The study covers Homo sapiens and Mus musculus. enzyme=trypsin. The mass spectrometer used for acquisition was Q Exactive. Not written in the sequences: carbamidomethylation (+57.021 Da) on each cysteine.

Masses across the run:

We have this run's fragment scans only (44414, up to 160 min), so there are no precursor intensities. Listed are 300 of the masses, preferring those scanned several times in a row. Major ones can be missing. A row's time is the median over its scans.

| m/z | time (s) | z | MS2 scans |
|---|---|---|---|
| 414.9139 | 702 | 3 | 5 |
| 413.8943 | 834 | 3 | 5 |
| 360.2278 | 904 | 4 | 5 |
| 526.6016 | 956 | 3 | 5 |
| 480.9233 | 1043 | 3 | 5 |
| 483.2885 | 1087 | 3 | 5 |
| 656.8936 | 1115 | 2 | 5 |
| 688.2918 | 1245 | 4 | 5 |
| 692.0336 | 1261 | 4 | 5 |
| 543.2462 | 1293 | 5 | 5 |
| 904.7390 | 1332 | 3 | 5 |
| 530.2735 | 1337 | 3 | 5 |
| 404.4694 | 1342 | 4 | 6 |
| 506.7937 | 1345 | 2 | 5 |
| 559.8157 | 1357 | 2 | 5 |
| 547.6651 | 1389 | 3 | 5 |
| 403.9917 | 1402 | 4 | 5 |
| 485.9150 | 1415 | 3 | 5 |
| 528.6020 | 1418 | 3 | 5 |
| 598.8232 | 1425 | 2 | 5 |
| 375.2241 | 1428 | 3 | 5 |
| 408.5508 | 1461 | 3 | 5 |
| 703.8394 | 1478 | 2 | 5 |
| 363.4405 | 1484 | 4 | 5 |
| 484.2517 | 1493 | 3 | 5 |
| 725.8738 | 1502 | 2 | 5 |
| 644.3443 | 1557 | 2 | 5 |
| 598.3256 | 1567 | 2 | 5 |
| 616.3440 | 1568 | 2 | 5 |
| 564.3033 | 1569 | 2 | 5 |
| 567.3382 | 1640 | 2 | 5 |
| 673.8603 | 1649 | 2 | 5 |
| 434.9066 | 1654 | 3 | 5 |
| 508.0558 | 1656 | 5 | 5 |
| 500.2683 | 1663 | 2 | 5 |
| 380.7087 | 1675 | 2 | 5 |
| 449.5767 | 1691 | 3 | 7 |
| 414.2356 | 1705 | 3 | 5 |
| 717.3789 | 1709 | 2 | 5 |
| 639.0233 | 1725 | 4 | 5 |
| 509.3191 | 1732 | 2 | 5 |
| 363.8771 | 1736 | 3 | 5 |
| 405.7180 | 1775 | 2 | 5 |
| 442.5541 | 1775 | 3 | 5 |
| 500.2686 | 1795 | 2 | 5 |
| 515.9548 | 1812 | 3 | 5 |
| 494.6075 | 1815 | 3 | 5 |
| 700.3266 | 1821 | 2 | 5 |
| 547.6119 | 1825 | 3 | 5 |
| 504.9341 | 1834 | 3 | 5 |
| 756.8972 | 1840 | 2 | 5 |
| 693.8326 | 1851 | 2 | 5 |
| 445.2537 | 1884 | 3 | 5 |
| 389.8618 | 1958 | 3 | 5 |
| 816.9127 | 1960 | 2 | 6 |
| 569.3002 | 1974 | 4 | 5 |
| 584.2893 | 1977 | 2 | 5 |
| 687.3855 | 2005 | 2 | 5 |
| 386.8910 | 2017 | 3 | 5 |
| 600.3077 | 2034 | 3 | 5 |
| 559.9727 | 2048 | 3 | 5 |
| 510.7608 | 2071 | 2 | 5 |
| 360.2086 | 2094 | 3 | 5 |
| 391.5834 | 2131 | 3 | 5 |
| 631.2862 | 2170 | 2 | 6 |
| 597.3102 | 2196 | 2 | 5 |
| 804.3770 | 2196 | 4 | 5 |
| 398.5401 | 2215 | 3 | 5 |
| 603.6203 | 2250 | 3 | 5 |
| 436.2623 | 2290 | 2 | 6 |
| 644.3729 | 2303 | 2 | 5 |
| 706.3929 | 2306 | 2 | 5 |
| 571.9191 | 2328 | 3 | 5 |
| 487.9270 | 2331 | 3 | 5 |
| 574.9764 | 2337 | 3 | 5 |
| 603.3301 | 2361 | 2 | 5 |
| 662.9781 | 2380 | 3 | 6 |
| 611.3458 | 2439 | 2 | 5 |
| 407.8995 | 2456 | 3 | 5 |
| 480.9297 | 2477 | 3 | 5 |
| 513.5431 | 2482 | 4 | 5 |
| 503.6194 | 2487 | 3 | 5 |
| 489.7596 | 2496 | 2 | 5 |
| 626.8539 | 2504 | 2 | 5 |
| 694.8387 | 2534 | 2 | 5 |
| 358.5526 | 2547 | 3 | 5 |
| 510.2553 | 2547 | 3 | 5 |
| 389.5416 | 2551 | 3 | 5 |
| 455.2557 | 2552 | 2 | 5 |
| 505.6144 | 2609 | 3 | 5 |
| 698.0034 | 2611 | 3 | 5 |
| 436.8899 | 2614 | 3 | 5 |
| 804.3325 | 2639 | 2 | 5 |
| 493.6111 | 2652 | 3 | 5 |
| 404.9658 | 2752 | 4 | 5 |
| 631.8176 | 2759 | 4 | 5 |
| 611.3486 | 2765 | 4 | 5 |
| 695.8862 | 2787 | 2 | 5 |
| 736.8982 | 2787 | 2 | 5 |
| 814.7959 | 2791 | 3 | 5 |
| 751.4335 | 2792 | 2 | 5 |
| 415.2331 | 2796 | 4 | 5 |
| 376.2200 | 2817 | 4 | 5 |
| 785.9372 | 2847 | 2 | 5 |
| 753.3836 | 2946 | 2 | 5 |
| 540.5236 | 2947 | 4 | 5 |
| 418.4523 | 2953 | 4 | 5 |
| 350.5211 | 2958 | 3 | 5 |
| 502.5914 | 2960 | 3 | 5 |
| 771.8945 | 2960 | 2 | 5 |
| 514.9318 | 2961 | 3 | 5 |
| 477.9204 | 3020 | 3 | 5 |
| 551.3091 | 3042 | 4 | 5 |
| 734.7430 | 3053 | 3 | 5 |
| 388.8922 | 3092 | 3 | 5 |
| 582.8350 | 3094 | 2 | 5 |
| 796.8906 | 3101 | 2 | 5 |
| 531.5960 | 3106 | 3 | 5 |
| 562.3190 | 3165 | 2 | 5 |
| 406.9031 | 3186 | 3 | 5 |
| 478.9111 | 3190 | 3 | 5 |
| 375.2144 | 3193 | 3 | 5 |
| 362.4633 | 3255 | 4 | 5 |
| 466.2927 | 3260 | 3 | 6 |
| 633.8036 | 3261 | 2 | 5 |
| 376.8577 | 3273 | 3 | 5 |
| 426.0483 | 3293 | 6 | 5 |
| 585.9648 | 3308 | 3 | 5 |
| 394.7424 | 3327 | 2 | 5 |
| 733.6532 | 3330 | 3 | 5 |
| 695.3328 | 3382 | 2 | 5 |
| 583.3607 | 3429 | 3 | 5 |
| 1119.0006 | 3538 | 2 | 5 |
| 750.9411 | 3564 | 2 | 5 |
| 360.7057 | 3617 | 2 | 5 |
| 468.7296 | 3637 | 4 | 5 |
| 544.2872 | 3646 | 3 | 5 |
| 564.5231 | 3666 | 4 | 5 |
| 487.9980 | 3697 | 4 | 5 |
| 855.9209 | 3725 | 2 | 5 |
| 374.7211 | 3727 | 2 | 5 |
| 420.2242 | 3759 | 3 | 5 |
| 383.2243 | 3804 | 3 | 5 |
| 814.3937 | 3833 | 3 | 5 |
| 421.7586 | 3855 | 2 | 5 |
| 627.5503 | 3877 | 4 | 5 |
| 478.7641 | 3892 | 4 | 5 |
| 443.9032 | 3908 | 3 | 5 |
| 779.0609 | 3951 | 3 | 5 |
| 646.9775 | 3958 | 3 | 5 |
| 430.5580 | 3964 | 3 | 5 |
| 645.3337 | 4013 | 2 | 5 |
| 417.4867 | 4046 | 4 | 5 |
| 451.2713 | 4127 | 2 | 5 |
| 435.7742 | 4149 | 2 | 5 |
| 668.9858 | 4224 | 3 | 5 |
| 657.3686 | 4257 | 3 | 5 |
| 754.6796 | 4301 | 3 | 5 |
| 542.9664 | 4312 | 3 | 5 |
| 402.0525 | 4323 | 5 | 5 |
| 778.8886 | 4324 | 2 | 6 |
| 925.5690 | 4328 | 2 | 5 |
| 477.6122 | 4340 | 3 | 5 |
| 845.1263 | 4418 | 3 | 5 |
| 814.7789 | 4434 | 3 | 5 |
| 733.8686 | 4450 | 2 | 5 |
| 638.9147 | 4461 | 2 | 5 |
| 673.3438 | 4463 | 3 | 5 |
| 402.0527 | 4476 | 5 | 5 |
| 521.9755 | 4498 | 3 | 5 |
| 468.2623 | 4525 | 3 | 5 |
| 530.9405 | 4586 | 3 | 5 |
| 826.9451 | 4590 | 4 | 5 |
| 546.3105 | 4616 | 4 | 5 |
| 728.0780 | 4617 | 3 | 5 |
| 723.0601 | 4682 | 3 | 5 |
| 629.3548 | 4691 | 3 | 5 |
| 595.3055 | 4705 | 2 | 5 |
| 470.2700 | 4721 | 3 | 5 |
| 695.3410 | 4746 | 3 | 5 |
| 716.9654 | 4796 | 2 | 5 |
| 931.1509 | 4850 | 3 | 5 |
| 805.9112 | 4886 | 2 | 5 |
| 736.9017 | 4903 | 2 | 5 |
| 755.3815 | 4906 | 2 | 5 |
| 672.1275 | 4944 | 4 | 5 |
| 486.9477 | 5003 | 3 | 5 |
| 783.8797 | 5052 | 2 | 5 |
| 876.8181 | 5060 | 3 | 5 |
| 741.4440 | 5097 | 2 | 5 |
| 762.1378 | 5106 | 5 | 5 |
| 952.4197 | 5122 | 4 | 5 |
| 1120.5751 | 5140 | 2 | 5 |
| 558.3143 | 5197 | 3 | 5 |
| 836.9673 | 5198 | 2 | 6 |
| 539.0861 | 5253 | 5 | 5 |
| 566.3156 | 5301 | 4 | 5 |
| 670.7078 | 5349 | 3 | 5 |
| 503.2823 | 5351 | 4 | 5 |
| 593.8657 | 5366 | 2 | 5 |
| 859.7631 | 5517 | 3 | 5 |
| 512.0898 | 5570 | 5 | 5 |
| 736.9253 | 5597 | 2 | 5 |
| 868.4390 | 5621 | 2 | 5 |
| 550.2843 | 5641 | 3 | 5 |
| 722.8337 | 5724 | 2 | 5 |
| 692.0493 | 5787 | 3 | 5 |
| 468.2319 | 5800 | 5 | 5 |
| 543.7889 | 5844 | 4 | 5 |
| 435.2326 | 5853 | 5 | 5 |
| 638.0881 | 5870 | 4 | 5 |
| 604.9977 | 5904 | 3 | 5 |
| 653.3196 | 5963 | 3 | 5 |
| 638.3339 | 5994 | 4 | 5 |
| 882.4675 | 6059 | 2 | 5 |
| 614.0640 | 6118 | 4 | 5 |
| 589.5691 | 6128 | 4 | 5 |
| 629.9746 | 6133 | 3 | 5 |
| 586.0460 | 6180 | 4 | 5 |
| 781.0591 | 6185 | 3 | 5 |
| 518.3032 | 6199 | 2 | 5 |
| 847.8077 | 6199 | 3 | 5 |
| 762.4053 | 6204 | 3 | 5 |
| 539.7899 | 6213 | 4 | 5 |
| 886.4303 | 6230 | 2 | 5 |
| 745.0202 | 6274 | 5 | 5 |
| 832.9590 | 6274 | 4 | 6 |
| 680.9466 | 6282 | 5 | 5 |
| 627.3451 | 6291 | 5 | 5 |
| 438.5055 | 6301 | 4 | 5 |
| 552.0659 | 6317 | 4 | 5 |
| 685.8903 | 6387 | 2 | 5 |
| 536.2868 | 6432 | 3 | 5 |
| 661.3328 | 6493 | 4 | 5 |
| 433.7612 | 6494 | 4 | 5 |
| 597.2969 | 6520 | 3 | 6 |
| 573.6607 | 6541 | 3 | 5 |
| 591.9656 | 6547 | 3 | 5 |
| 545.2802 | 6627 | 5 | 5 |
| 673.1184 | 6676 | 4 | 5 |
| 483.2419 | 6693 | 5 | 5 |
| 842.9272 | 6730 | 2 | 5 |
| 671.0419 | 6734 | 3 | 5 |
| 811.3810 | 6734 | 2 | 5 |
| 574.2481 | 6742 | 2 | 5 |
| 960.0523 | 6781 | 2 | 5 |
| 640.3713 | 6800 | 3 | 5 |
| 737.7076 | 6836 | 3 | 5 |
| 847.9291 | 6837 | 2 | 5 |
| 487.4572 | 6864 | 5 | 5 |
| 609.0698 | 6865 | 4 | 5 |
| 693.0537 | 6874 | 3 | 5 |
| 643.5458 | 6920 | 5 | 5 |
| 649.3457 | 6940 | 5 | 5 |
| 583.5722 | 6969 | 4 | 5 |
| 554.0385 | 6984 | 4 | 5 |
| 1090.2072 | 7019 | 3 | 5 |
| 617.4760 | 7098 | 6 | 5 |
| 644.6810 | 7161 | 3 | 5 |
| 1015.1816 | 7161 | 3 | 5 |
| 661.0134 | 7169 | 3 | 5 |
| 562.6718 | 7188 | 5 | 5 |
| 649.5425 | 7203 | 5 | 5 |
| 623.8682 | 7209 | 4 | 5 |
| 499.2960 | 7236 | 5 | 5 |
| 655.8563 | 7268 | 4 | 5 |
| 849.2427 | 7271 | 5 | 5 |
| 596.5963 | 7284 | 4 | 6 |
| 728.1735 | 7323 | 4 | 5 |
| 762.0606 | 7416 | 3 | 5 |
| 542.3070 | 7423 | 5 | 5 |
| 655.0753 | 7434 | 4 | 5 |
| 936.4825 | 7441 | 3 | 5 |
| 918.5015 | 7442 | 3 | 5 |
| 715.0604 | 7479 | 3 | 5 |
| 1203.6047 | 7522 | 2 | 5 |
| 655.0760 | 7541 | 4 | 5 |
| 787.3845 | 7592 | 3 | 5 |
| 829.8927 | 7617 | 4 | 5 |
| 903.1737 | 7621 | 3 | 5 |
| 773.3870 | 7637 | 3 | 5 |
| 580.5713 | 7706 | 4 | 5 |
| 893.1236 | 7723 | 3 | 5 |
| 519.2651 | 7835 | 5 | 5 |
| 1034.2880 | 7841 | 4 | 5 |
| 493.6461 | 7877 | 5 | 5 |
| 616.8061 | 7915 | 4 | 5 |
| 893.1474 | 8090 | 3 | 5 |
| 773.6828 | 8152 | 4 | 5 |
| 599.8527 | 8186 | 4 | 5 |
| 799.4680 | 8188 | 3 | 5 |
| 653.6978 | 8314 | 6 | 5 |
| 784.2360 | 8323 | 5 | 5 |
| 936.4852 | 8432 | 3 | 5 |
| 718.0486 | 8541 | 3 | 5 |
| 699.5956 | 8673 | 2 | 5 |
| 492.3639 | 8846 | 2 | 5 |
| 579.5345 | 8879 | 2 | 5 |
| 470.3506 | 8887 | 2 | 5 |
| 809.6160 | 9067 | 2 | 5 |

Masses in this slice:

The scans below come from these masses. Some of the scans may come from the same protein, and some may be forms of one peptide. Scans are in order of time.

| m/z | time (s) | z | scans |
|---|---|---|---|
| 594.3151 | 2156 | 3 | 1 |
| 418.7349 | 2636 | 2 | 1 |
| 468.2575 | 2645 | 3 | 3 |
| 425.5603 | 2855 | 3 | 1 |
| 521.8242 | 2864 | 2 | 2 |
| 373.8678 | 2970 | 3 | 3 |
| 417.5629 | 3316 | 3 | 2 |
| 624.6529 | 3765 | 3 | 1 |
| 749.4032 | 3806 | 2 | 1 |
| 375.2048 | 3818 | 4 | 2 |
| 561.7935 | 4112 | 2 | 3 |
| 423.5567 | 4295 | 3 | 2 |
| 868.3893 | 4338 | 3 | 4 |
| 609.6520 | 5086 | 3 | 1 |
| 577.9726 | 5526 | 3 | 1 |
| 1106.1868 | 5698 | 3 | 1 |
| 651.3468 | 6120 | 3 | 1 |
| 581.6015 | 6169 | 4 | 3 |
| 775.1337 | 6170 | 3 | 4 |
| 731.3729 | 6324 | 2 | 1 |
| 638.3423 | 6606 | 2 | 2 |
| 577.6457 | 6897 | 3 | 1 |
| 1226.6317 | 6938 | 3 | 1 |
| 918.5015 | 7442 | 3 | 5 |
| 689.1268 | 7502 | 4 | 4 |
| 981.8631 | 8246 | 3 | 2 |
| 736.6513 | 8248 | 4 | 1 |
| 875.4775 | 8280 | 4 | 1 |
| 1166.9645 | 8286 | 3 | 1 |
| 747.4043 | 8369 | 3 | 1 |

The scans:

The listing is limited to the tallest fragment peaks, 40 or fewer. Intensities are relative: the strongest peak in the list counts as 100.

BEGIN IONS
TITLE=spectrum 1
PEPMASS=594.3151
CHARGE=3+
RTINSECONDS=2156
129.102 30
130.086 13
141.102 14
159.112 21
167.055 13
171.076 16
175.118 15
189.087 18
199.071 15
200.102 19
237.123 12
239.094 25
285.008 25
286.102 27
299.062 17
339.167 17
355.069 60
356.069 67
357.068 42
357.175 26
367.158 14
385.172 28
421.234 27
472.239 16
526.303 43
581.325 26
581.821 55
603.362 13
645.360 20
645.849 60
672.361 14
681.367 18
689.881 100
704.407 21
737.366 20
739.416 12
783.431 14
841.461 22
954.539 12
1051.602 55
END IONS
ID: ESSVAQQPLHTAQKTR
ID confidence: almost certain
Annotated peaks:
y1 175.12
a2 189.09
b2-H2O 199.07
int(AQ) 200.10
b3-H2O 286.10
b4-H2O 385.17
y7^2+ 421.23
y9^2+ 526.30
y10-H2O^2+ 581.33
y10-NH3^2+ 581.82
y5 603.36
y11-H2O^2+ 645.36
y11-NH3^2+ 645.85
y12-NH3^2+ 681.37
y12^2+ 689.88
y6 704.41
y13^2+ 739.42
y7 841.46
y8 954.54
y9 1051.60

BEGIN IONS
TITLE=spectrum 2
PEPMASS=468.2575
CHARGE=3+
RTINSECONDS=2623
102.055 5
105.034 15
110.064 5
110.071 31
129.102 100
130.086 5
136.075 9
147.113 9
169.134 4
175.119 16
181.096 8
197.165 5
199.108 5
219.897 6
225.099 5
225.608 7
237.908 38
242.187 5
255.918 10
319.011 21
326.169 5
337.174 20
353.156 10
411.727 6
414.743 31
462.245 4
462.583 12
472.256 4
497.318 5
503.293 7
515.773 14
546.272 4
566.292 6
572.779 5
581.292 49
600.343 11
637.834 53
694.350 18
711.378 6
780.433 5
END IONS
ID: KLMSDNGVRVQR
ID confidence: almost certain
Annotated peaks:
y1 175.12
b2 242.19
y7^2+ 414.74
p-NH3^3+ 462.58
y8^2+ 472.26
y9^2+ 515.77
y10-NH3^2+ 572.78
y10^2+ 581.29
y11^2+ 637.83

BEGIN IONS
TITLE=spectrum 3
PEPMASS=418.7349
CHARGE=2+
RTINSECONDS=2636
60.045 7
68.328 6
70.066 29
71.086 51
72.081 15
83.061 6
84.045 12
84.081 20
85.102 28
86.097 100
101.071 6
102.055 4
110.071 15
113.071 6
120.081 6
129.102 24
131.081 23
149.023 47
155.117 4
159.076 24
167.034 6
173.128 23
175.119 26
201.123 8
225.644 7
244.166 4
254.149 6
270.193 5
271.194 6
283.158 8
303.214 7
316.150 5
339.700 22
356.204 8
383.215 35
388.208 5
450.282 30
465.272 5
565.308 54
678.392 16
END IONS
ID: ASLDFKR
ID confidence: about even
Runners-up: ASIDFKR - about even
The I/L forms fit the peaks equally well.
Annotated peaks, assuming the first:
immonium S 60.05
immonium K-NH3 84.08
immonium L/I 86.10
immonium F 120.08
a2 131.08
b2 159.08
int(SL-CO) 173.13
y1 175.12
int(SL) 201.12
a3 244.17
b3-H2O 254.15
y4^2+ 283.16
y2 303.21
int(SLD) 316.15
y5^2+ 339.70
y6^2+ 383.22
y3 450.28
y4 565.31
y5 678.39

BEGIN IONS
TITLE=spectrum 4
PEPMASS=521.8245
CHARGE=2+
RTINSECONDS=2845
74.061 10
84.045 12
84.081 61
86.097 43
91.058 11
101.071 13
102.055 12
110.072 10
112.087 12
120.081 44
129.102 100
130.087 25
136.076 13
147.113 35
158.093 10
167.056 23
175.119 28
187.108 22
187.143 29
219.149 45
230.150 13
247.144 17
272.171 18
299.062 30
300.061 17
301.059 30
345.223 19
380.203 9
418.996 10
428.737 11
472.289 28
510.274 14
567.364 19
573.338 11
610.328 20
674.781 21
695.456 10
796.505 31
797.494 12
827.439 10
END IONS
ID: VFTKHGLLK
ID confidence: almost certain
Annotated peaks:
immonium T 74.06
immonium K-NH3 84.08
immonium L/I 86.10
immonium H 110.07
immonium F 120.08
y1-H2O 129.10
y1-NH3 130.09
y1 147.11
a2 219.15
b2 247.14
y8^2+ 472.29
y5 567.36
y6 695.46
y7 796.51

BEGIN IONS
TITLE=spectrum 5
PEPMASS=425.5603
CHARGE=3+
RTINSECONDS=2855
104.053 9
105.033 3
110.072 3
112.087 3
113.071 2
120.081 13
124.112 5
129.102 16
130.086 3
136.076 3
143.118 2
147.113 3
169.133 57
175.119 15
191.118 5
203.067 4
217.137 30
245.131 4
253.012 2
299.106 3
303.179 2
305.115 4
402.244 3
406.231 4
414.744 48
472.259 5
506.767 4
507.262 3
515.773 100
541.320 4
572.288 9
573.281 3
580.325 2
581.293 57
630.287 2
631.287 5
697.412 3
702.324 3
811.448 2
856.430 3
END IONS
Compared with scan 2, the neutral mass is about 128.09 Da lighter. Recurring here: scan 2's y1, y7^2+, y8^2+, y9^2+ and y10^2+.
ID: LMSDNGVRVQR
ID confidence: almost certain
Annotated peaks:
immonium M 104.05
immonium R-NH3 112.09
y1 175.12
int(SD) 203.07
a2 217.14
b2 245.13
y2 303.18
y3 402.24
y7-NH3^2+ 406.23
y7^2+ 414.74
y8^2+ 472.26
y9-H2O^2+ 506.77
y9-NH3^2+ 507.26
y9^2+ 515.77
y4-NH3 541.32
y10-H2O^2+ 572.29
y10^2+ 581.29
y6-NH3 697.41
y7-NH3 811.45

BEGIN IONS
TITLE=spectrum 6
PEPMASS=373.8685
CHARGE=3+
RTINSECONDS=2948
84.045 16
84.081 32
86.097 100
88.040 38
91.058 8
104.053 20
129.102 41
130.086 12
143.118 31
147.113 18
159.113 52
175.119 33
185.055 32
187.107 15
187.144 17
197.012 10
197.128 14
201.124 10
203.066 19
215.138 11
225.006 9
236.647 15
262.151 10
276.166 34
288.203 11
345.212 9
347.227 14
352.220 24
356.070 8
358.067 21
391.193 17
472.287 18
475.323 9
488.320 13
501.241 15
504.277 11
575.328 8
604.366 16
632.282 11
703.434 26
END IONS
ID: DDSVVEKSLK
ID confidence: almost certain
Annotated peaks:
immonium E-H2O 84.05
immonium K-NH3 84.08
immonium L/I 86.10
a1 88.04
y1-H2O 129.10
y1-NH3 130.09
y1 147.11
a2 203.07
y3 347.23
y6^2+ 352.22
y4 475.32
y5 604.37
y6 703.43

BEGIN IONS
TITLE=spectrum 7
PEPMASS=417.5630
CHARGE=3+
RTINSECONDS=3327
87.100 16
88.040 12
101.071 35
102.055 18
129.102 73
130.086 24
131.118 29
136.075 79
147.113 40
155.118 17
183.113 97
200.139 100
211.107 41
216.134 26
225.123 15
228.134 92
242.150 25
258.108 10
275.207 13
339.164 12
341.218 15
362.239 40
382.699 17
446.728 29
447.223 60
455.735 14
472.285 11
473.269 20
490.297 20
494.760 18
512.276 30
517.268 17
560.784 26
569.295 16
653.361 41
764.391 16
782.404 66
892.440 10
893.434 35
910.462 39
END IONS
ID: LNLQEYQSKK
ID confidence: almost certain
Annotated peaks:
immonium Q 101.07
immonium E 102.06
y1-H2O 129.10
y1-NH3 130.09
immonium Y 136.08
y1 147.11
a2 200.14
b2-NH3 211.11
int(SK) 216.13
b2 228.13
int(LQ) 242.15
int(QE) 258.11
y2 275.21
b3 341.22
y3 362.24
y6-H2O^2+ 382.70
y7-H2O^2+ 446.73
y7-NH3^2+ 447.22
y7^2+ 455.74
y4-H2O 472.29
y4-NH3 473.27
y4 490.30
y8^2+ 512.28
y9-NH3^2+ 560.78
y9^2+ 569.30
y5 653.36
y6-H2O 764.39
y6 782.40
y7-NH3 893.43
y7 910.46

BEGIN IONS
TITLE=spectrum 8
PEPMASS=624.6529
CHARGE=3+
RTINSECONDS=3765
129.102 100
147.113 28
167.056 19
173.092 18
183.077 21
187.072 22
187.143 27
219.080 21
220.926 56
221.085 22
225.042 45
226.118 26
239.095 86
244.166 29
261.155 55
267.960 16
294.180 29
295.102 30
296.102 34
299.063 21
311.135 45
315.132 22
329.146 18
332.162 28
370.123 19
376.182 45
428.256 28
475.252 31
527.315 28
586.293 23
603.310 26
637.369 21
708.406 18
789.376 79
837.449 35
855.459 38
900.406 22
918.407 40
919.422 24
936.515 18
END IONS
ID: EAQVKVAEVEGEQVDNK
ID confidence: almost certain
Annotated peaks:
y1-H2O 129.10
y1 147.11
a2 173.09
b2-H2O 183.08
int(EG) 187.07
y2 261.16
b3-H2O 311.14
int(GEQ) 315.13
b3 329.15
y3 376.18
y4 475.25
y5 603.31
b6-H2O 637.37
b7-H2O 708.41
y7 789.38
b8-H2O 837.45
b8 855.46
y8-H2O 900.41
y8 918.41
b9-H2O 936.52

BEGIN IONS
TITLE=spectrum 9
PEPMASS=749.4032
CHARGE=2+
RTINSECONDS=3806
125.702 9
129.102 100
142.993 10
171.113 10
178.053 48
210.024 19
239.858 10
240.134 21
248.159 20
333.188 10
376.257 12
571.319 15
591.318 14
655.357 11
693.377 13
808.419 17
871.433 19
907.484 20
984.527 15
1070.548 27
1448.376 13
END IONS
ID: IGEKYVDMSVKTK
ID confidence: almost certain
Annotated peaks:
y1-H2O 129.10
b2 171.11
y2 248.16
y3 376.26
b5 591.32
y11-H2O^2+ 655.36
y7 808.42
y8 907.48
y9 1070.55

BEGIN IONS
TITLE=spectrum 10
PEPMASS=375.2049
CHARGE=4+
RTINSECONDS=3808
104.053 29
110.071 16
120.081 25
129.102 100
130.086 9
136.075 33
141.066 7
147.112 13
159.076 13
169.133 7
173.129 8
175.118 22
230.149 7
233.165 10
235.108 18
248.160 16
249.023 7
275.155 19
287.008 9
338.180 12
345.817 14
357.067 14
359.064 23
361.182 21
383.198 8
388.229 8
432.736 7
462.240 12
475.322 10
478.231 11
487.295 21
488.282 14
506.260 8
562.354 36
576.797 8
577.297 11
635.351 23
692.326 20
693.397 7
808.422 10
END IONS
ID: IGEKYVDMSVKTK
ID confidence: almost certain
Annotated peaks:
immonium M 104.05
y1-H2O 129.10
y1-NH3 130.09
immonium Y 136.08
y1 147.11
y2-H2O 230.15
y2 248.16
y12^3+ 462.24
y4 475.32
int(GEKY) 478.23
int(KYVD) 506.26
y5 562.35
y6 693.40
y7 808.42

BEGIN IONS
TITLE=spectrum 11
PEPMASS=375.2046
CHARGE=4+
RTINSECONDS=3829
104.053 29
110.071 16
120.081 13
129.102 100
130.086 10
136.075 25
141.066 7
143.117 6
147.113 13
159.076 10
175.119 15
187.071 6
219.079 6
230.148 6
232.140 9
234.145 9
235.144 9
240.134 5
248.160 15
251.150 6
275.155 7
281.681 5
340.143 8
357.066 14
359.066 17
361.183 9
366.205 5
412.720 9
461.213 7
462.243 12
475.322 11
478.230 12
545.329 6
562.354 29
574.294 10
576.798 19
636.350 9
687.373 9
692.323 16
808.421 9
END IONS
The same precursor as scan 10 and at about the same time. Recurring here: scan 10's y1, y2, y4, y5, y7 and y12^3+.
ID: IGEKYVDMSVKTK
ID confidence: almost certain
Annotated peaks:
immonium M 104.05
y1-H2O 129.10
y1-NH3 130.09
immonium Y 136.08
a2 143.12
y1 147.11
y2-H2O 230.15
y2 248.16
y5^2+ 281.68
y12^3+ 462.24
y4 475.32
int(GEKY) 478.23
y5-NH3 545.33
y5 562.35
y7 808.42

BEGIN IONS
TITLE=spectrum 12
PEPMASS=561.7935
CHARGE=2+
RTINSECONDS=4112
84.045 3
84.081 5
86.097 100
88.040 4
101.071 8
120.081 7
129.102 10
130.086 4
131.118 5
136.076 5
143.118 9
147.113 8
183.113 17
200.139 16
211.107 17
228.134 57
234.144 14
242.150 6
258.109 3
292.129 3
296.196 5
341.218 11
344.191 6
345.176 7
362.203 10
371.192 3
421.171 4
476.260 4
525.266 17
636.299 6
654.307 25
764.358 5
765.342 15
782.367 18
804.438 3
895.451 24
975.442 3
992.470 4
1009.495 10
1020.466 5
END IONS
Against scan 7, this peptide measures about 128.09 Da lighter. The peaks in common include that scan's b2, b3 and y1. Moved by the same mass: scan 7's y3 to 234.14 (y2 here), y4 to 362.20 (y3 here), y5 to 525.27 (y4 here), y6 to 654.31 (y5 here), y7 to 782.37 (y6 here).
ID: LNLQEYQSK
ID confidence: almost certain
Annotated peaks:
immonium E-H2O 84.05
immonium K-NH3 84.08
immonium L/I 86.10
immonium Q 101.07
y1-H2O 129.10
y1-NH3 130.09
immonium Y 136.08
y1 147.11
a2 200.14
b2-NH3 211.11
b2 228.13
y2 234.14
int(LQ) 242.15
int(QE) 258.11
int(YQ) 292.13
b3 341.22
y3-H2O 344.19
y3-NH3 345.18
y3 362.20
int(LQE) 371.19
int(QEY) 421.17
y4 525.27
y5-H2O 636.30
y5 654.31
y6-H2O 764.36
y6-NH3 765.34
y6 782.37
y7 895.45
y8-NH3 992.47
y8 1009.50

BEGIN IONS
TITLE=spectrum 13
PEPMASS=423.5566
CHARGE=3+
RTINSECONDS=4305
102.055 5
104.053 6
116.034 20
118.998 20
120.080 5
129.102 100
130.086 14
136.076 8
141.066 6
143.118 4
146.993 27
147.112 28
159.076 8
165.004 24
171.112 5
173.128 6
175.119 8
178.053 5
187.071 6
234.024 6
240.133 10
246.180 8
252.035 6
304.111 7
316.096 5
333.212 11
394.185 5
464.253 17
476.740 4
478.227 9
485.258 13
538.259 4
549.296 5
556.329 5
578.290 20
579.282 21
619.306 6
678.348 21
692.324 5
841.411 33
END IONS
Against scan 11, the neutral mass is about 229.14 Da lighter. Recurring here: that scan's y1. Moved by the same mass: scan 11's y4 to 246.18 (y2 here), y5 to 333.21 (y3 here), y7 to 579.28 (y5 here).
ID: IGEKYVDMSVK
ID confidence: almost certain
Annotated peaks:
immonium E 102.06
immonium M 104.05
y1-H2O 129.10
y1-NH3 130.09
immonium Y 136.08
a2 143.12
y1 147.11
int(GE-CO) 159.08
b2 171.11
int(GE) 187.07
y2 246.18
y3 333.21
y4 464.25
y8-NH3^2+ 476.74
int(GEKY) 478.23
y8^2+ 485.26
y10^2+ 578.29
y5 579.28
y6 678.35
y7 841.41

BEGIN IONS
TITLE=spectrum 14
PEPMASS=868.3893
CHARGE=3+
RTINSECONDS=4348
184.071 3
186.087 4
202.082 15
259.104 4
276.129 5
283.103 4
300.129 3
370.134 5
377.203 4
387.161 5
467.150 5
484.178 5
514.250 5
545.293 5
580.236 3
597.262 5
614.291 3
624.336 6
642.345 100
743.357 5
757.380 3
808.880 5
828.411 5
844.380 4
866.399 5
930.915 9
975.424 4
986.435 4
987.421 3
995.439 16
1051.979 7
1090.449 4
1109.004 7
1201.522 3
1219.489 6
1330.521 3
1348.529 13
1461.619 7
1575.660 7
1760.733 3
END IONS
ID: NSGQNLEEDMGQSEQKADPPATEK
ID confidence: almost certain
Annotated peaks:
b2-H2O 184.07
int(GQ) 186.09
b2 202.08
b3 259.10
int(GQN) 300.13
b4-NH3 370.13
y3 377.20
b4 387.16
b5-NH3 484.18
y5 545.29
b6-NH3 597.26
b6 614.29
y6-H2O 624.34
y6 642.35
y14^2+ 743.36
y7 757.38
y15^2+ 808.88
y8 828.41
y16^2+ 866.40
y17^2+ 930.92
y18-H2O^2+ 986.44
y18^2+ 995.44
y19^2+ 1051.98
y20^2+ 1109.00

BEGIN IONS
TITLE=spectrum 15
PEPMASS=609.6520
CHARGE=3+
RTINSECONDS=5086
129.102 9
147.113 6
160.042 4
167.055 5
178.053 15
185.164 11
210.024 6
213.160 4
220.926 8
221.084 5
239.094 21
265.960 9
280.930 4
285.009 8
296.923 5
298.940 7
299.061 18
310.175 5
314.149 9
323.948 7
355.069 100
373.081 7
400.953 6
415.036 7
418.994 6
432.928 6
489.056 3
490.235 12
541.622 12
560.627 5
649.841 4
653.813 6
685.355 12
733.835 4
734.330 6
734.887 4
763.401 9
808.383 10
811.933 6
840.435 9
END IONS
ID: FGPGVAFRAPSIHGGSGGR
ID confidence: highly likely
Annotated peaks:
y7^2+ 314.15
y6 490.24
y17^3+ 541.62
y18^3+ 560.63
y13^2+ 649.84
y14^2+ 685.36
y15^2+ 734.89
y16^2+ 763.40
y17^2+ 811.93
y18^2+ 840.44

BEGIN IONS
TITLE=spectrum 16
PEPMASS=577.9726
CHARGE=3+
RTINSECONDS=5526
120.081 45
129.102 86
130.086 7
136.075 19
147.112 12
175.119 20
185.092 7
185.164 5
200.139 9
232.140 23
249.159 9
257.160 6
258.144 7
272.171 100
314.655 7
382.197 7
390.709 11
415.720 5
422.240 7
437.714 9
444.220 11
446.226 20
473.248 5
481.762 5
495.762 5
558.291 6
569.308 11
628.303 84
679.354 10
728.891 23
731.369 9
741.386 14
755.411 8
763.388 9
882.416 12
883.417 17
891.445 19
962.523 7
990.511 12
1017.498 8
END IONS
ID: AAKGSATKDFSVFFQK
ID confidence: highly likely
Annotated peaks:
immonium F 120.08
y1-H2O 129.10
y1-NH3 130.09
y1 147.11
y2-H2O 257.16
y2-NH3 258.14
b9^2+ 415.72
y3 422.24
y4 569.31
y13^2+ 731.37
y6 755.41
y8 1017.50

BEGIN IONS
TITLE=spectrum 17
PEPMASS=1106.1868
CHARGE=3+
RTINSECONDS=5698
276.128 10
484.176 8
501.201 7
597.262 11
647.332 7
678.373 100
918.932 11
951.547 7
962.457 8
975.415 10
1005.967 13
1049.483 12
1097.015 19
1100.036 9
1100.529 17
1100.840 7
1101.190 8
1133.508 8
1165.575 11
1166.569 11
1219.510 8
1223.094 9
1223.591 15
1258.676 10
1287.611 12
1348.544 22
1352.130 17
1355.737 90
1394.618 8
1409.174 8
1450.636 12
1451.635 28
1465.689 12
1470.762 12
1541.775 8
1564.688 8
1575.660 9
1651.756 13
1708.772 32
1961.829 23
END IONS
Compared with scan 14, the neutral mass is about 713.39 Da heavier. Shifted by that mass, divided by the ion's charge: scan 14's y5 to 1258.68 (y11 here), y6 to 1355.74 (y12 here), y7 to 1470.76 (y13 here), y8 to 1541.78 (y14 here), y15^2+ to 1165.58 (y21^2+ here).
ID: NSGQNLEEDMGQSEQKADPPATEKTLLEEK
ID confidence: highly likely
Annotated peaks:
b5-NH3 484.18
b5 501.20
b6-NH3 597.26
y12^2+ 678.37
y21^2+ 1165.58
y22^2+ 1223.09
y22^2+ M+1 1223.59
y11 1258.68
y23^2+ 1287.61
y24^2+ 1352.13
y12 1355.74
y26^2+ 1465.69
y13 1470.76
y14 1541.78
b18 1961.83

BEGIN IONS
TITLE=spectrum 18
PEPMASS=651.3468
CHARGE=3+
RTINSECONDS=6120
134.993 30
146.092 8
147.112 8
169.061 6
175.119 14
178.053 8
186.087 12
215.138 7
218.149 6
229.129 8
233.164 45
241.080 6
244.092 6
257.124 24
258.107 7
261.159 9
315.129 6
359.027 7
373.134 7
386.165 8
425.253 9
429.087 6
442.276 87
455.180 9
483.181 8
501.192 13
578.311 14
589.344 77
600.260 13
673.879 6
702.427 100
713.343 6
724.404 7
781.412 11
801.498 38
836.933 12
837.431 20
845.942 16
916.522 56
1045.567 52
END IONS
ID: unassigned

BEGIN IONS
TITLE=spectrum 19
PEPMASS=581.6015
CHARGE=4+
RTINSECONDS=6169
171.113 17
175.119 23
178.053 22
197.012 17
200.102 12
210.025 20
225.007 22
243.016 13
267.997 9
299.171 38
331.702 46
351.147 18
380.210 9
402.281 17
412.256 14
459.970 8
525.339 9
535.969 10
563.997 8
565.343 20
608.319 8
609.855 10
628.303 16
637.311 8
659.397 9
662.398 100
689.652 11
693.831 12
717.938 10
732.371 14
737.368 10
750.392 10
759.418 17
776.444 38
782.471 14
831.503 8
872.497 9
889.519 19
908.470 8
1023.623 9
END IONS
ID: VAQILKEPKVAASVLNPYVKR
ID confidence: almost certain
Annotated peaks:
b2 171.11
y1 175.12
int(AQ) 200.10
b3 299.17
y5^2+ 331.70
y6-NH3^2+ 380.21
y3 402.28
b4 412.26
b5 525.34
y4 565.34
b13-H2O^2+ 659.40
y5 662.40
b14^2+ 717.94
y6-NH3 759.42
y6 776.44
b7 782.47
b16^2+ 831.50
y7-NH3 872.50
y7 889.52

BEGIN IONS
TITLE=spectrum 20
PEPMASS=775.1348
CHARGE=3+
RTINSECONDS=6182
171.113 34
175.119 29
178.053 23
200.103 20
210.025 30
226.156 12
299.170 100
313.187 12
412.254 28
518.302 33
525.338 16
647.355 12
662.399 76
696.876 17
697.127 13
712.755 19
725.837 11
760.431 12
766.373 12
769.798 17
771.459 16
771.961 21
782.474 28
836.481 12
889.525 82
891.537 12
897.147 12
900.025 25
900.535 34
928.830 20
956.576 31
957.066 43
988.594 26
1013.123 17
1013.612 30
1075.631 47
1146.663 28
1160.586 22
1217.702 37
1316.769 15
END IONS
The same neutral mass as scan 19, at another charge and at about the same time. Recurring here: that scan's b2, b3, b4, b5, b7, y1, y5 and y7.
ID: VAQILKEPKVAASVLNPYVKR
ID confidence: almost certain
Annotated peaks:
b2 171.11
y1 175.12
int(AQ) 200.10
int(PK) 226.16
b3 299.17
int(AQI) 313.19
b4 412.25
b5 525.34
y5 662.40
y14^2+ 771.46
y14^2+ M+1 771.96
b7 782.47
y7 889.53
y16^2+ 900.03
y17^2+ 956.58
y8 988.59
y18^2+ 1013.12
y9 1075.63
y10 1146.66
y11 1217.70
y12 1316.77

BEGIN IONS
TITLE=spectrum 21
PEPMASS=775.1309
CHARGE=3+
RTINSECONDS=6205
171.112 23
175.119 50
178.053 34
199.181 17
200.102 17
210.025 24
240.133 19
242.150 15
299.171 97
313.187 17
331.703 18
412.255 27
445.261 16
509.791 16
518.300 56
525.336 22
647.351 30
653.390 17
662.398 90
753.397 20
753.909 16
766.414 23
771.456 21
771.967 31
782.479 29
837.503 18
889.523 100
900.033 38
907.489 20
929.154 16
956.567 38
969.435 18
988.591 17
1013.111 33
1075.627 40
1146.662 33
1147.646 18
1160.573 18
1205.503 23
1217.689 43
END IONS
The same neutral mass as scan 19, in a different charge state. The peaks in common include scan 19's b3, b4, b5, b7, y1, y5, y5^2+ and y7.
ID: VAQILKEPKVAASVLNPYVKR
ID confidence: almost certain
Annotated peaks:
b2 171.11
y1 175.12
int(AQ) 200.10
int(QI) 242.15
b3 299.17
int(AQI) 313.19
y5^2+ 331.70
b4 412.26
y7^2+ 445.26
b5 525.34
y5 662.40
y14^2+ 771.46
b7 782.48
y7 889.52
y16^2+ 900.03
y17^2+ 956.57
y8 988.59
y18^2+ 1013.11
y9 1075.63
y10 1146.66
y11 1217.69

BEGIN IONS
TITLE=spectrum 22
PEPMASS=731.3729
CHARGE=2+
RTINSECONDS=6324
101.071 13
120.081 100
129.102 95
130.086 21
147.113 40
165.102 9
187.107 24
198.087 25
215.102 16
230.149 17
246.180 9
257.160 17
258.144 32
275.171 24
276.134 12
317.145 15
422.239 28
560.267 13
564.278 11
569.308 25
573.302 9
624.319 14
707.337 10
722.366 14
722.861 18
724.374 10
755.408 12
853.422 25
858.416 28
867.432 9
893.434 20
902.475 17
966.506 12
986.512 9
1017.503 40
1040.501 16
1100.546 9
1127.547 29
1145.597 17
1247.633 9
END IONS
Relative to scan 16, the neutral mass is about 270.16 Da lighter. Recurring here: that scan's y1, y3, y4, y6 and y8.
ID: GSATKDFSVFFQK
ID confidence: almost certain
Annotated peaks:
immonium Q 101.07
immonium F 120.08
y1-H2O 129.10
y1-NH3 130.09
y1 147.11
int(SV) 187.11
b3-H2O 198.09
int(TK) 230.15
y2-H2O 257.16
y2-NH3 258.14
y2 275.17
int(FQ) 276.13
b4 317.15
y3 422.24
b6 560.27
y4 569.31
y9^2+ 573.30
b7 707.34
p-H2O^2+ 722.37
p-NH3^2+ 722.86
y6 755.41
b9 893.43
y7 902.48
y8 1017.50
b10 1040.50
y9 1145.60
Probably mixed in: RMLPPEELVPYYTDAKNR, 3+, precursor 731.37. Ions: b7 853.42, y7 867.43, b8 966.51, y9 1127.55

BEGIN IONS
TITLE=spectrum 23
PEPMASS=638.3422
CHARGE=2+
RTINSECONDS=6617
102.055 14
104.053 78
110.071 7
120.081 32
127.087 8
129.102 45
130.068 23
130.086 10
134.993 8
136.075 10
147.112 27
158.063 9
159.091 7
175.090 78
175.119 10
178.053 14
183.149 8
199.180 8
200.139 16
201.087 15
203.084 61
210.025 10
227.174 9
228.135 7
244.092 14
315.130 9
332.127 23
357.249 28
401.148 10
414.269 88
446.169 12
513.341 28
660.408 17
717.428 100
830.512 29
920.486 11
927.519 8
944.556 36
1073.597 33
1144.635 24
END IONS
ID: MAENLGFVGPLK
ID confidence: almost certain
Annotated peaks:
immonium E 102.06
immonium M 104.05
immonium F 120.08
y1-H2O 129.10
y1-NH3 130.09
y1 147.11
a2 175.09
int(NL-CO) 200.14
int(AE) 201.09
b2 203.08
int(NL) 228.14
int(EN) 244.09
int(AEN) 315.13
b3 332.13
y3 357.25
y4 414.27
b4 446.17
y5 513.34
y6 660.41
y7 717.43
y8 830.51
y9 944.56
y10 1073.60
y11 1144.64

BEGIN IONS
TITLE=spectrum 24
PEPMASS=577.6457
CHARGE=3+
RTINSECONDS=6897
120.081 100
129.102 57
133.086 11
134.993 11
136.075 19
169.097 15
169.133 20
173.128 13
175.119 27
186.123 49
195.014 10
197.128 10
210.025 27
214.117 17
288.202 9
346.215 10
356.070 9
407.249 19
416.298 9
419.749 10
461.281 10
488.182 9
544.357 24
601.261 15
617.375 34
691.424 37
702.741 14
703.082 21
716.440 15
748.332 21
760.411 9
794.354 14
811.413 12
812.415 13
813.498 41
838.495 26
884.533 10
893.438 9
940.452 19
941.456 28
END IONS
Relative to scan 22, this peptide measures about 269.18 Da heavier. Recurring here: scan 22's b9. Shifted by that mass: that scan's y1 to 416.30 (y3 here), y2 to 544.36 (y4 here), y3 to 691.42 (y5 here), y4 to 838.50 (y6 here).
ID: GSATKDFSVFFQKIR
ID confidence: almost certain
Annotated peaks:
immonium F 120.08
y1 175.12
b5-H2O^2+ 214.12
y2 288.20
y5^2+ 346.22
y3 416.30
y6^2+ 419.75
y4 544.36
y5 691.42
y6 838.50
b9 893.44

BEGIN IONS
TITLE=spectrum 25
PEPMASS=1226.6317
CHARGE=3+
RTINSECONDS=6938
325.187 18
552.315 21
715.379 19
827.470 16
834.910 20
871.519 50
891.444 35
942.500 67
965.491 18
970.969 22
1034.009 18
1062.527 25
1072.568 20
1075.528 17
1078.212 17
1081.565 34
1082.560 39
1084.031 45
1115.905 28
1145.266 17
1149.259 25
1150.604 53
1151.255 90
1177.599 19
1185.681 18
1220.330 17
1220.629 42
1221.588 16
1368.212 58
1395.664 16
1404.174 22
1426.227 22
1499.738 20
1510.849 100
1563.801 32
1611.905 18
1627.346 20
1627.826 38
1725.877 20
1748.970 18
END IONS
ID: no peptide assigned

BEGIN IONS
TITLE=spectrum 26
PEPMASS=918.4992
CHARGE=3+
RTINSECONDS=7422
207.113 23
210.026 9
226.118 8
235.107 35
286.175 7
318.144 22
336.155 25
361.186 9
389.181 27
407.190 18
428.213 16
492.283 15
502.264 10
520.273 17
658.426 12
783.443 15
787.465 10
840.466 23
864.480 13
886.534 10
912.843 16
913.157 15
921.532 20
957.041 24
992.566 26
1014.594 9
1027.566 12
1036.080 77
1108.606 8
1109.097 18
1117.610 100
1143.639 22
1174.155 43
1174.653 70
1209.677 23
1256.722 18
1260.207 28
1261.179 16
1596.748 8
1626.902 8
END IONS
ID: YATALYSAASKQNKLEQVEKELLR
ID confidence: almost certain
Annotated peaks:
a2 207.11
b2 235.11
int(TAL) 286.18
b3-H2O 318.14
b3 336.16
b4-H2O 389.18
b4 407.19
a5 492.28
b5-H2O 502.26
b5 520.27
y5 658.43
y6 787.47
y22^3+ 840.47
y7 886.53
y15^2+ 921.53
y16^2+ 957.04
y17^2+ 992.57
y8 1014.59
y18-NH3^2+ 1027.57
y18^2+ 1036.08
y19-H2O^2+ 1108.61
y19-NH3^2+ 1109.10
y19^2+ 1117.61
y9 1143.64
y20^2+ 1174.16
y20^2+ M+1 1174.65
y21^2+ 1209.68
y10 1256.72
y22^2+ 1260.21
y13 1626.90

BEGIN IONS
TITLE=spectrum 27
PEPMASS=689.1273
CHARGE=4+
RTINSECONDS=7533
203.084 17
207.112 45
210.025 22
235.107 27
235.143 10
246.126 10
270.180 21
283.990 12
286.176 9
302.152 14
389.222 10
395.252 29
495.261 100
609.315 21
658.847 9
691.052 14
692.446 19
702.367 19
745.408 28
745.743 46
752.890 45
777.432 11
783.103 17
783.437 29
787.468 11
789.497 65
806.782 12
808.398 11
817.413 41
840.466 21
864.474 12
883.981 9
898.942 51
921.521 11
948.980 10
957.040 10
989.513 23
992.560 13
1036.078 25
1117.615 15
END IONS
Same neutral mass as scan 26, in a different charge state, but 2 min later. Shared peaks include scan 26's b2, y6, y15^2+, y16^2+, y17^2+, y18^2+, y19^2+ and y22^3+.
ID: YATALYSAASKQNKLEQVEKELLR
ID confidence: highly likely
Annotated peaks:
a2 207.11
b2 235.11
int(TAL) 286.18
y18^3+ 691.05
y19^3+ 745.41
y19^3+ M+1 745.74
y20^3+ 783.10
y20^3+ M+1 783.44
y6 787.47
y21^3+ 806.78
y22^3+ 840.47
y15^2+ 921.52
y16^2+ 957.04
y17^2+ 992.56
y18^2+ 1036.08
y19^2+ 1117.62

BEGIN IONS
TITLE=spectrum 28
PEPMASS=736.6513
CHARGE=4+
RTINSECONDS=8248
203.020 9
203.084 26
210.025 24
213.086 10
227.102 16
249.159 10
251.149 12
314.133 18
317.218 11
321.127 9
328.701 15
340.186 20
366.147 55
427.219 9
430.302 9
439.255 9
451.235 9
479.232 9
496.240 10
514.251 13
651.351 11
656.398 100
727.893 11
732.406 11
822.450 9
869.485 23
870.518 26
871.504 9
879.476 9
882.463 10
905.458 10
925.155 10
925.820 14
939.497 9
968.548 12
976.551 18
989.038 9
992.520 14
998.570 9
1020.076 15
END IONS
ID: AMYLPDTLSPADQLKSTLQTLPEIVAK
ID confidence: highly likely
Annotated peaks:
b2 203.08
int(PD) 213.09
int(PE) 227.10
int(PDT) 314.13
y3 317.22
y6^2+ 328.70
int(LPE) 340.19
b3 366.15
int(LPDT) 427.22
y4 430.30
int(PEIV) 439.26
a4 451.24
b4 479.23
int(PDTLS) 514.25
y6 656.40
y23^3+ 822.45
y8 870.52
y18^2+ 976.55
y9 998.57
y19^2+ 1020.08

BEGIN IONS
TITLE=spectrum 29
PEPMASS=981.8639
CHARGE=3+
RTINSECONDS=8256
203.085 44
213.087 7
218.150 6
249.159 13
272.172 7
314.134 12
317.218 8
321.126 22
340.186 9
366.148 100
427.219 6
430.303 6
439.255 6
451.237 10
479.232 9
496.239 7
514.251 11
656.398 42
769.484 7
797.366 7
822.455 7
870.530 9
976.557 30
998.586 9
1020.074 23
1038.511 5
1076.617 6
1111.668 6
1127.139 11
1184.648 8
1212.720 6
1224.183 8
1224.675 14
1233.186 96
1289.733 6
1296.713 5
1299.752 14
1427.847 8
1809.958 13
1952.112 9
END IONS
Same neutral mass as scan 28, in a different charge state and at about the same time. Recurring here: scan 28's b4, y3, y4, y6, y8, y9, y18^2+ and y19^2+.
ID: AMYLPDTLSPADQLKSTLQTLPEIVAK
ID confidence: almost certain
Annotated peaks:
b2 203.09
int(PD) 213.09
y2 218.15
int(PDT) 314.13
y3 317.22
int(LPE) 340.19
b3 366.15
int(LPDT) 427.22
y4 430.30
int(PEIV) 439.26
a4 451.24
b4 479.23
int(PDTLS) 514.25
y6 656.40
y7 769.48
y8 870.53
y18^2+ 976.56
y9 998.59
y19^2+ 1020.07
y20^2+ 1076.62
y10 1111.67
y21^2+ 1127.14
y22^2+ 1184.65
y11 1212.72
y23-H2O^2+ 1224.18
y23-NH3^2+ 1224.68
y23^2+ 1233.19
y24^2+ 1289.73
y12 1299.75
y13 1427.85
y18 1952.11

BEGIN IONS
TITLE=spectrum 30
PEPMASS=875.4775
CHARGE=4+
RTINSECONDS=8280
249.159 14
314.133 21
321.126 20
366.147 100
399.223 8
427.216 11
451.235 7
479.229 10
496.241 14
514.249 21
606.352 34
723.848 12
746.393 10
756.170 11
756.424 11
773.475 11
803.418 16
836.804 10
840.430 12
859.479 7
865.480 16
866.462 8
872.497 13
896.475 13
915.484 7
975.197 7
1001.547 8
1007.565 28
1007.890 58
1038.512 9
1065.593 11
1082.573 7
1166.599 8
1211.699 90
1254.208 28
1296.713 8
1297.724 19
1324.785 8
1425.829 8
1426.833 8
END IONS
Against scan 28, the neutral mass is about 555.30 Da heavier. Shared peaks include scan 28's b3 and b4. Shifted by that mass, divided by the ion's charge: scan 28's y6 to 1211.70 (y11 here), y6^2+ to 606.35 (y11^2+ here), y8 to 1425.83 (y13 here), y18^2+ to 1254.21 (y23^2+ here), y19^2+ to 1297.72 (y24^2+ here).
ID: AMYLPDTLSPADQLKSTLQTLPEIVAKEAQVK
ID confidence: highly likely
Annotated peaks:
int(PDT) 314.13
b3 366.15
int(TLSP) 399.22
int(LPDT) 427.22
a4 451.24
b4 479.23
int(PDTLS) 514.25
y11^2+ 606.35
y7-NH3 756.42
y24^3+ 865.48
y27^3+ 975.20
y28^3+ 1007.57
y11 1211.70
y23^2+ 1254.21
y24^2+ 1297.72
y12 1324.79
y13 1425.83
y13 M+1 1426.83

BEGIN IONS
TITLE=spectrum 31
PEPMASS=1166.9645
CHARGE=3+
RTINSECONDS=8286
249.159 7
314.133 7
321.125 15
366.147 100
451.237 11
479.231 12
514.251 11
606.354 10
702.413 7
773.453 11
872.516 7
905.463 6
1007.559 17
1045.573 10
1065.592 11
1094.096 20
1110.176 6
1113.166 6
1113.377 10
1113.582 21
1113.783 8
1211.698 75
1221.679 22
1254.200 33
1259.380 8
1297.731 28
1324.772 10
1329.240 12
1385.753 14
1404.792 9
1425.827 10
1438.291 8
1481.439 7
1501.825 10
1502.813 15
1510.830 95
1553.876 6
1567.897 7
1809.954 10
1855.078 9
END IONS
The same neutral mass as scan 30, at another charge and at about the same time. Shared peaks include that scan's b3, b4, y11, y11^2+, y12, y13, y23^2+ and y24^2+.
ID: AMYLPDTLSPADQLKSTLQTLPEIVAKEAQVK
ID confidence: highly likely
Annotated peaks:
int(PDT) 314.13
b3 366.15
a4 451.24
b4 479.23
int(PDTLS) 514.25
y11^2+ 606.35
y6 702.41
y7 773.45
y8 872.52
y11 1211.70
y23^2+ 1254.20
y24^2+ 1297.73
y12 1324.77
y26^2+ 1404.79
y13 1425.83
y28-H2O^2+ 1501.83
y28^2+ 1510.83
y14 1553.88
y17 1855.08

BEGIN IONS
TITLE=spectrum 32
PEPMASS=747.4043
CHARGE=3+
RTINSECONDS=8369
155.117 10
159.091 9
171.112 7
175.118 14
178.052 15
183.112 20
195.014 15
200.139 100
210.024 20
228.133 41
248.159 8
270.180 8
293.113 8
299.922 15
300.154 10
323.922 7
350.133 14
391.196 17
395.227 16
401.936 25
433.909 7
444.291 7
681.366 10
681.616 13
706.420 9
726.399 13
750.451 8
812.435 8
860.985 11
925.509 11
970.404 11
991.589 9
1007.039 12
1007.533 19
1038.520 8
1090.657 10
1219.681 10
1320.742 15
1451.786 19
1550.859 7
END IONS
ID: NLYEGLVMTEVQIQKVFTK
ID confidence: almost certain
Annotated peaks:
int(GL) 171.11
a2 200.14
b2 228.13
y2 248.16
int(GLV) 270.18
int(YE) 293.11
int(EGL) 300.15
int(YEG) 350.13
b3 391.20
y3 395.23
y12^2+ 726.40
y6 750.45
y15^2+ 860.99
y16^2+ 925.51
y8 991.59
y17^2+ 1007.04
y17^2+ M+1 1007.53
y9 1090.66
y10 1219.68
y11 1320.74
y12 1451.79
y13 1550.86

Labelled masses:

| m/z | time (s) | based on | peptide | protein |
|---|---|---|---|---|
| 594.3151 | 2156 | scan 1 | ESSVAQQPLHTAQKTR | GATB |
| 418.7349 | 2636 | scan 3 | ASLDFKR (I or L uncertain) | TFB2M (or a close relative) |
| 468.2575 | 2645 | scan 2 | KLMSDNGVRVQR | SUCLG2 |
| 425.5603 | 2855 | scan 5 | LMSDNGVRVQR | SUCLG2 |
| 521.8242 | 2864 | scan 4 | VFTKHGLLK | GRPEL1 |
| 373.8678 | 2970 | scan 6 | DDSVVEKSLK | LETM1 |
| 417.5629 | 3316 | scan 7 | LNLQEYQSKK | SUCLG2 |
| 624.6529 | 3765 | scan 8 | EAQVKVAEVEGEQVDNK | LETM1 |
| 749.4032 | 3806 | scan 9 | IGEKYVDMSVKTK | ATP5PO |
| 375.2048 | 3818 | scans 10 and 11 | IGEKYVDMSVKTK | ATP5PO |
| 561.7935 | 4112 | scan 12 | LNLQEYQSK | SUCLG2 |
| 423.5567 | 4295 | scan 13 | IGEKYVDMSVK | ATP5PO |
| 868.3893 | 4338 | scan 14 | NSGQNLEEDMGQSEQKADPPATEK | GRPEL1 |
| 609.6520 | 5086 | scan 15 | FGPGVAFRAPSIHGGSGGR | KRT19 (or a close relative) |
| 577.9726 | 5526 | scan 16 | AAKGSATKDFSVFFQK | LETM1 |
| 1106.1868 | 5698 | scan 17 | NSGQNLEEDMGQSEQKADPPATEKTLLEEK | GRPEL1 |
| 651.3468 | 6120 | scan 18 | unassigned | - |
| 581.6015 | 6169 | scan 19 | VAQILKEPKVAASVLNPYVKR | ATP5PO |
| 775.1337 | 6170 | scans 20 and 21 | VAQILKEPKVAASVLNPYVKR | ATP5PO |
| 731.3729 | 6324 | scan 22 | GSATKDFSVFFQK | LETM1 |
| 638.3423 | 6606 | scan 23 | MAENLGFVGPLK | SUCLG2 |
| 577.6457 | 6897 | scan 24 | GSATKDFSVFFQKIR | LETM1 |
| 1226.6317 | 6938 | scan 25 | unassigned | - |
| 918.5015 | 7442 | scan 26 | YATALYSAASKQNKLEQVEKELLR | ATP5PO |
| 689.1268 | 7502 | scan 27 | YATALYSAASKQNKLEQVEKELLR | ATP5PO |
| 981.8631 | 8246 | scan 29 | AMYLPDTLSPADQLKSTLQTLPEIVAK | LETM1 |
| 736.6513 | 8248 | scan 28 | AMYLPDTLSPADQLKSTLQTLPEIVAK | LETM1 |
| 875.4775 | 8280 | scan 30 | AMYLPDTLSPADQLKSTLQTLPEIVAKEAQVK | LETM1 |
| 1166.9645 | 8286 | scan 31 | AMYLPDTLSPADQLKSTLQTLPEIVAKEAQVK | LETM1 |
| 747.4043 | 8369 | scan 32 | NLYEGLVMTEVQIQKVFTK | GRPEL1 |

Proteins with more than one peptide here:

- Scans 2, 5, 7, 12 and 23: 5 peptides of Succinate--CoA ligase [GDP-forming] subunit beta, mitochondrial (SUCLG2, Q96I99). These scans cover residues 38-58 and 207-218 of its 432 residues.
- Scans 4, 14, 17 and 32: 4 peptides of GrpE protein homolog 1, mitochondrial (GRPEL1, Q9HAV7). These scans cover residues 35-64 and 139-162 of its 217 residues.
- Scans 6, 8, 16, 22, 24, 28, 29, 30 and 31: 7 peptides of Mitochondrial proton/calcium exchanger protein (LETM1, O95202). These scans cover residues 116-125, 277-294 and 420-463 of its 739 residues.
- Scans 9, 10, 11, 13, 19, 20, 21, 26 and 27: 4 peptides of ATP synthase peripheral stalk subunit OSCP, mitochondrial (ATP5PO, P48047). These scans cover residues 41-85 and 189-201 of its 213 residues.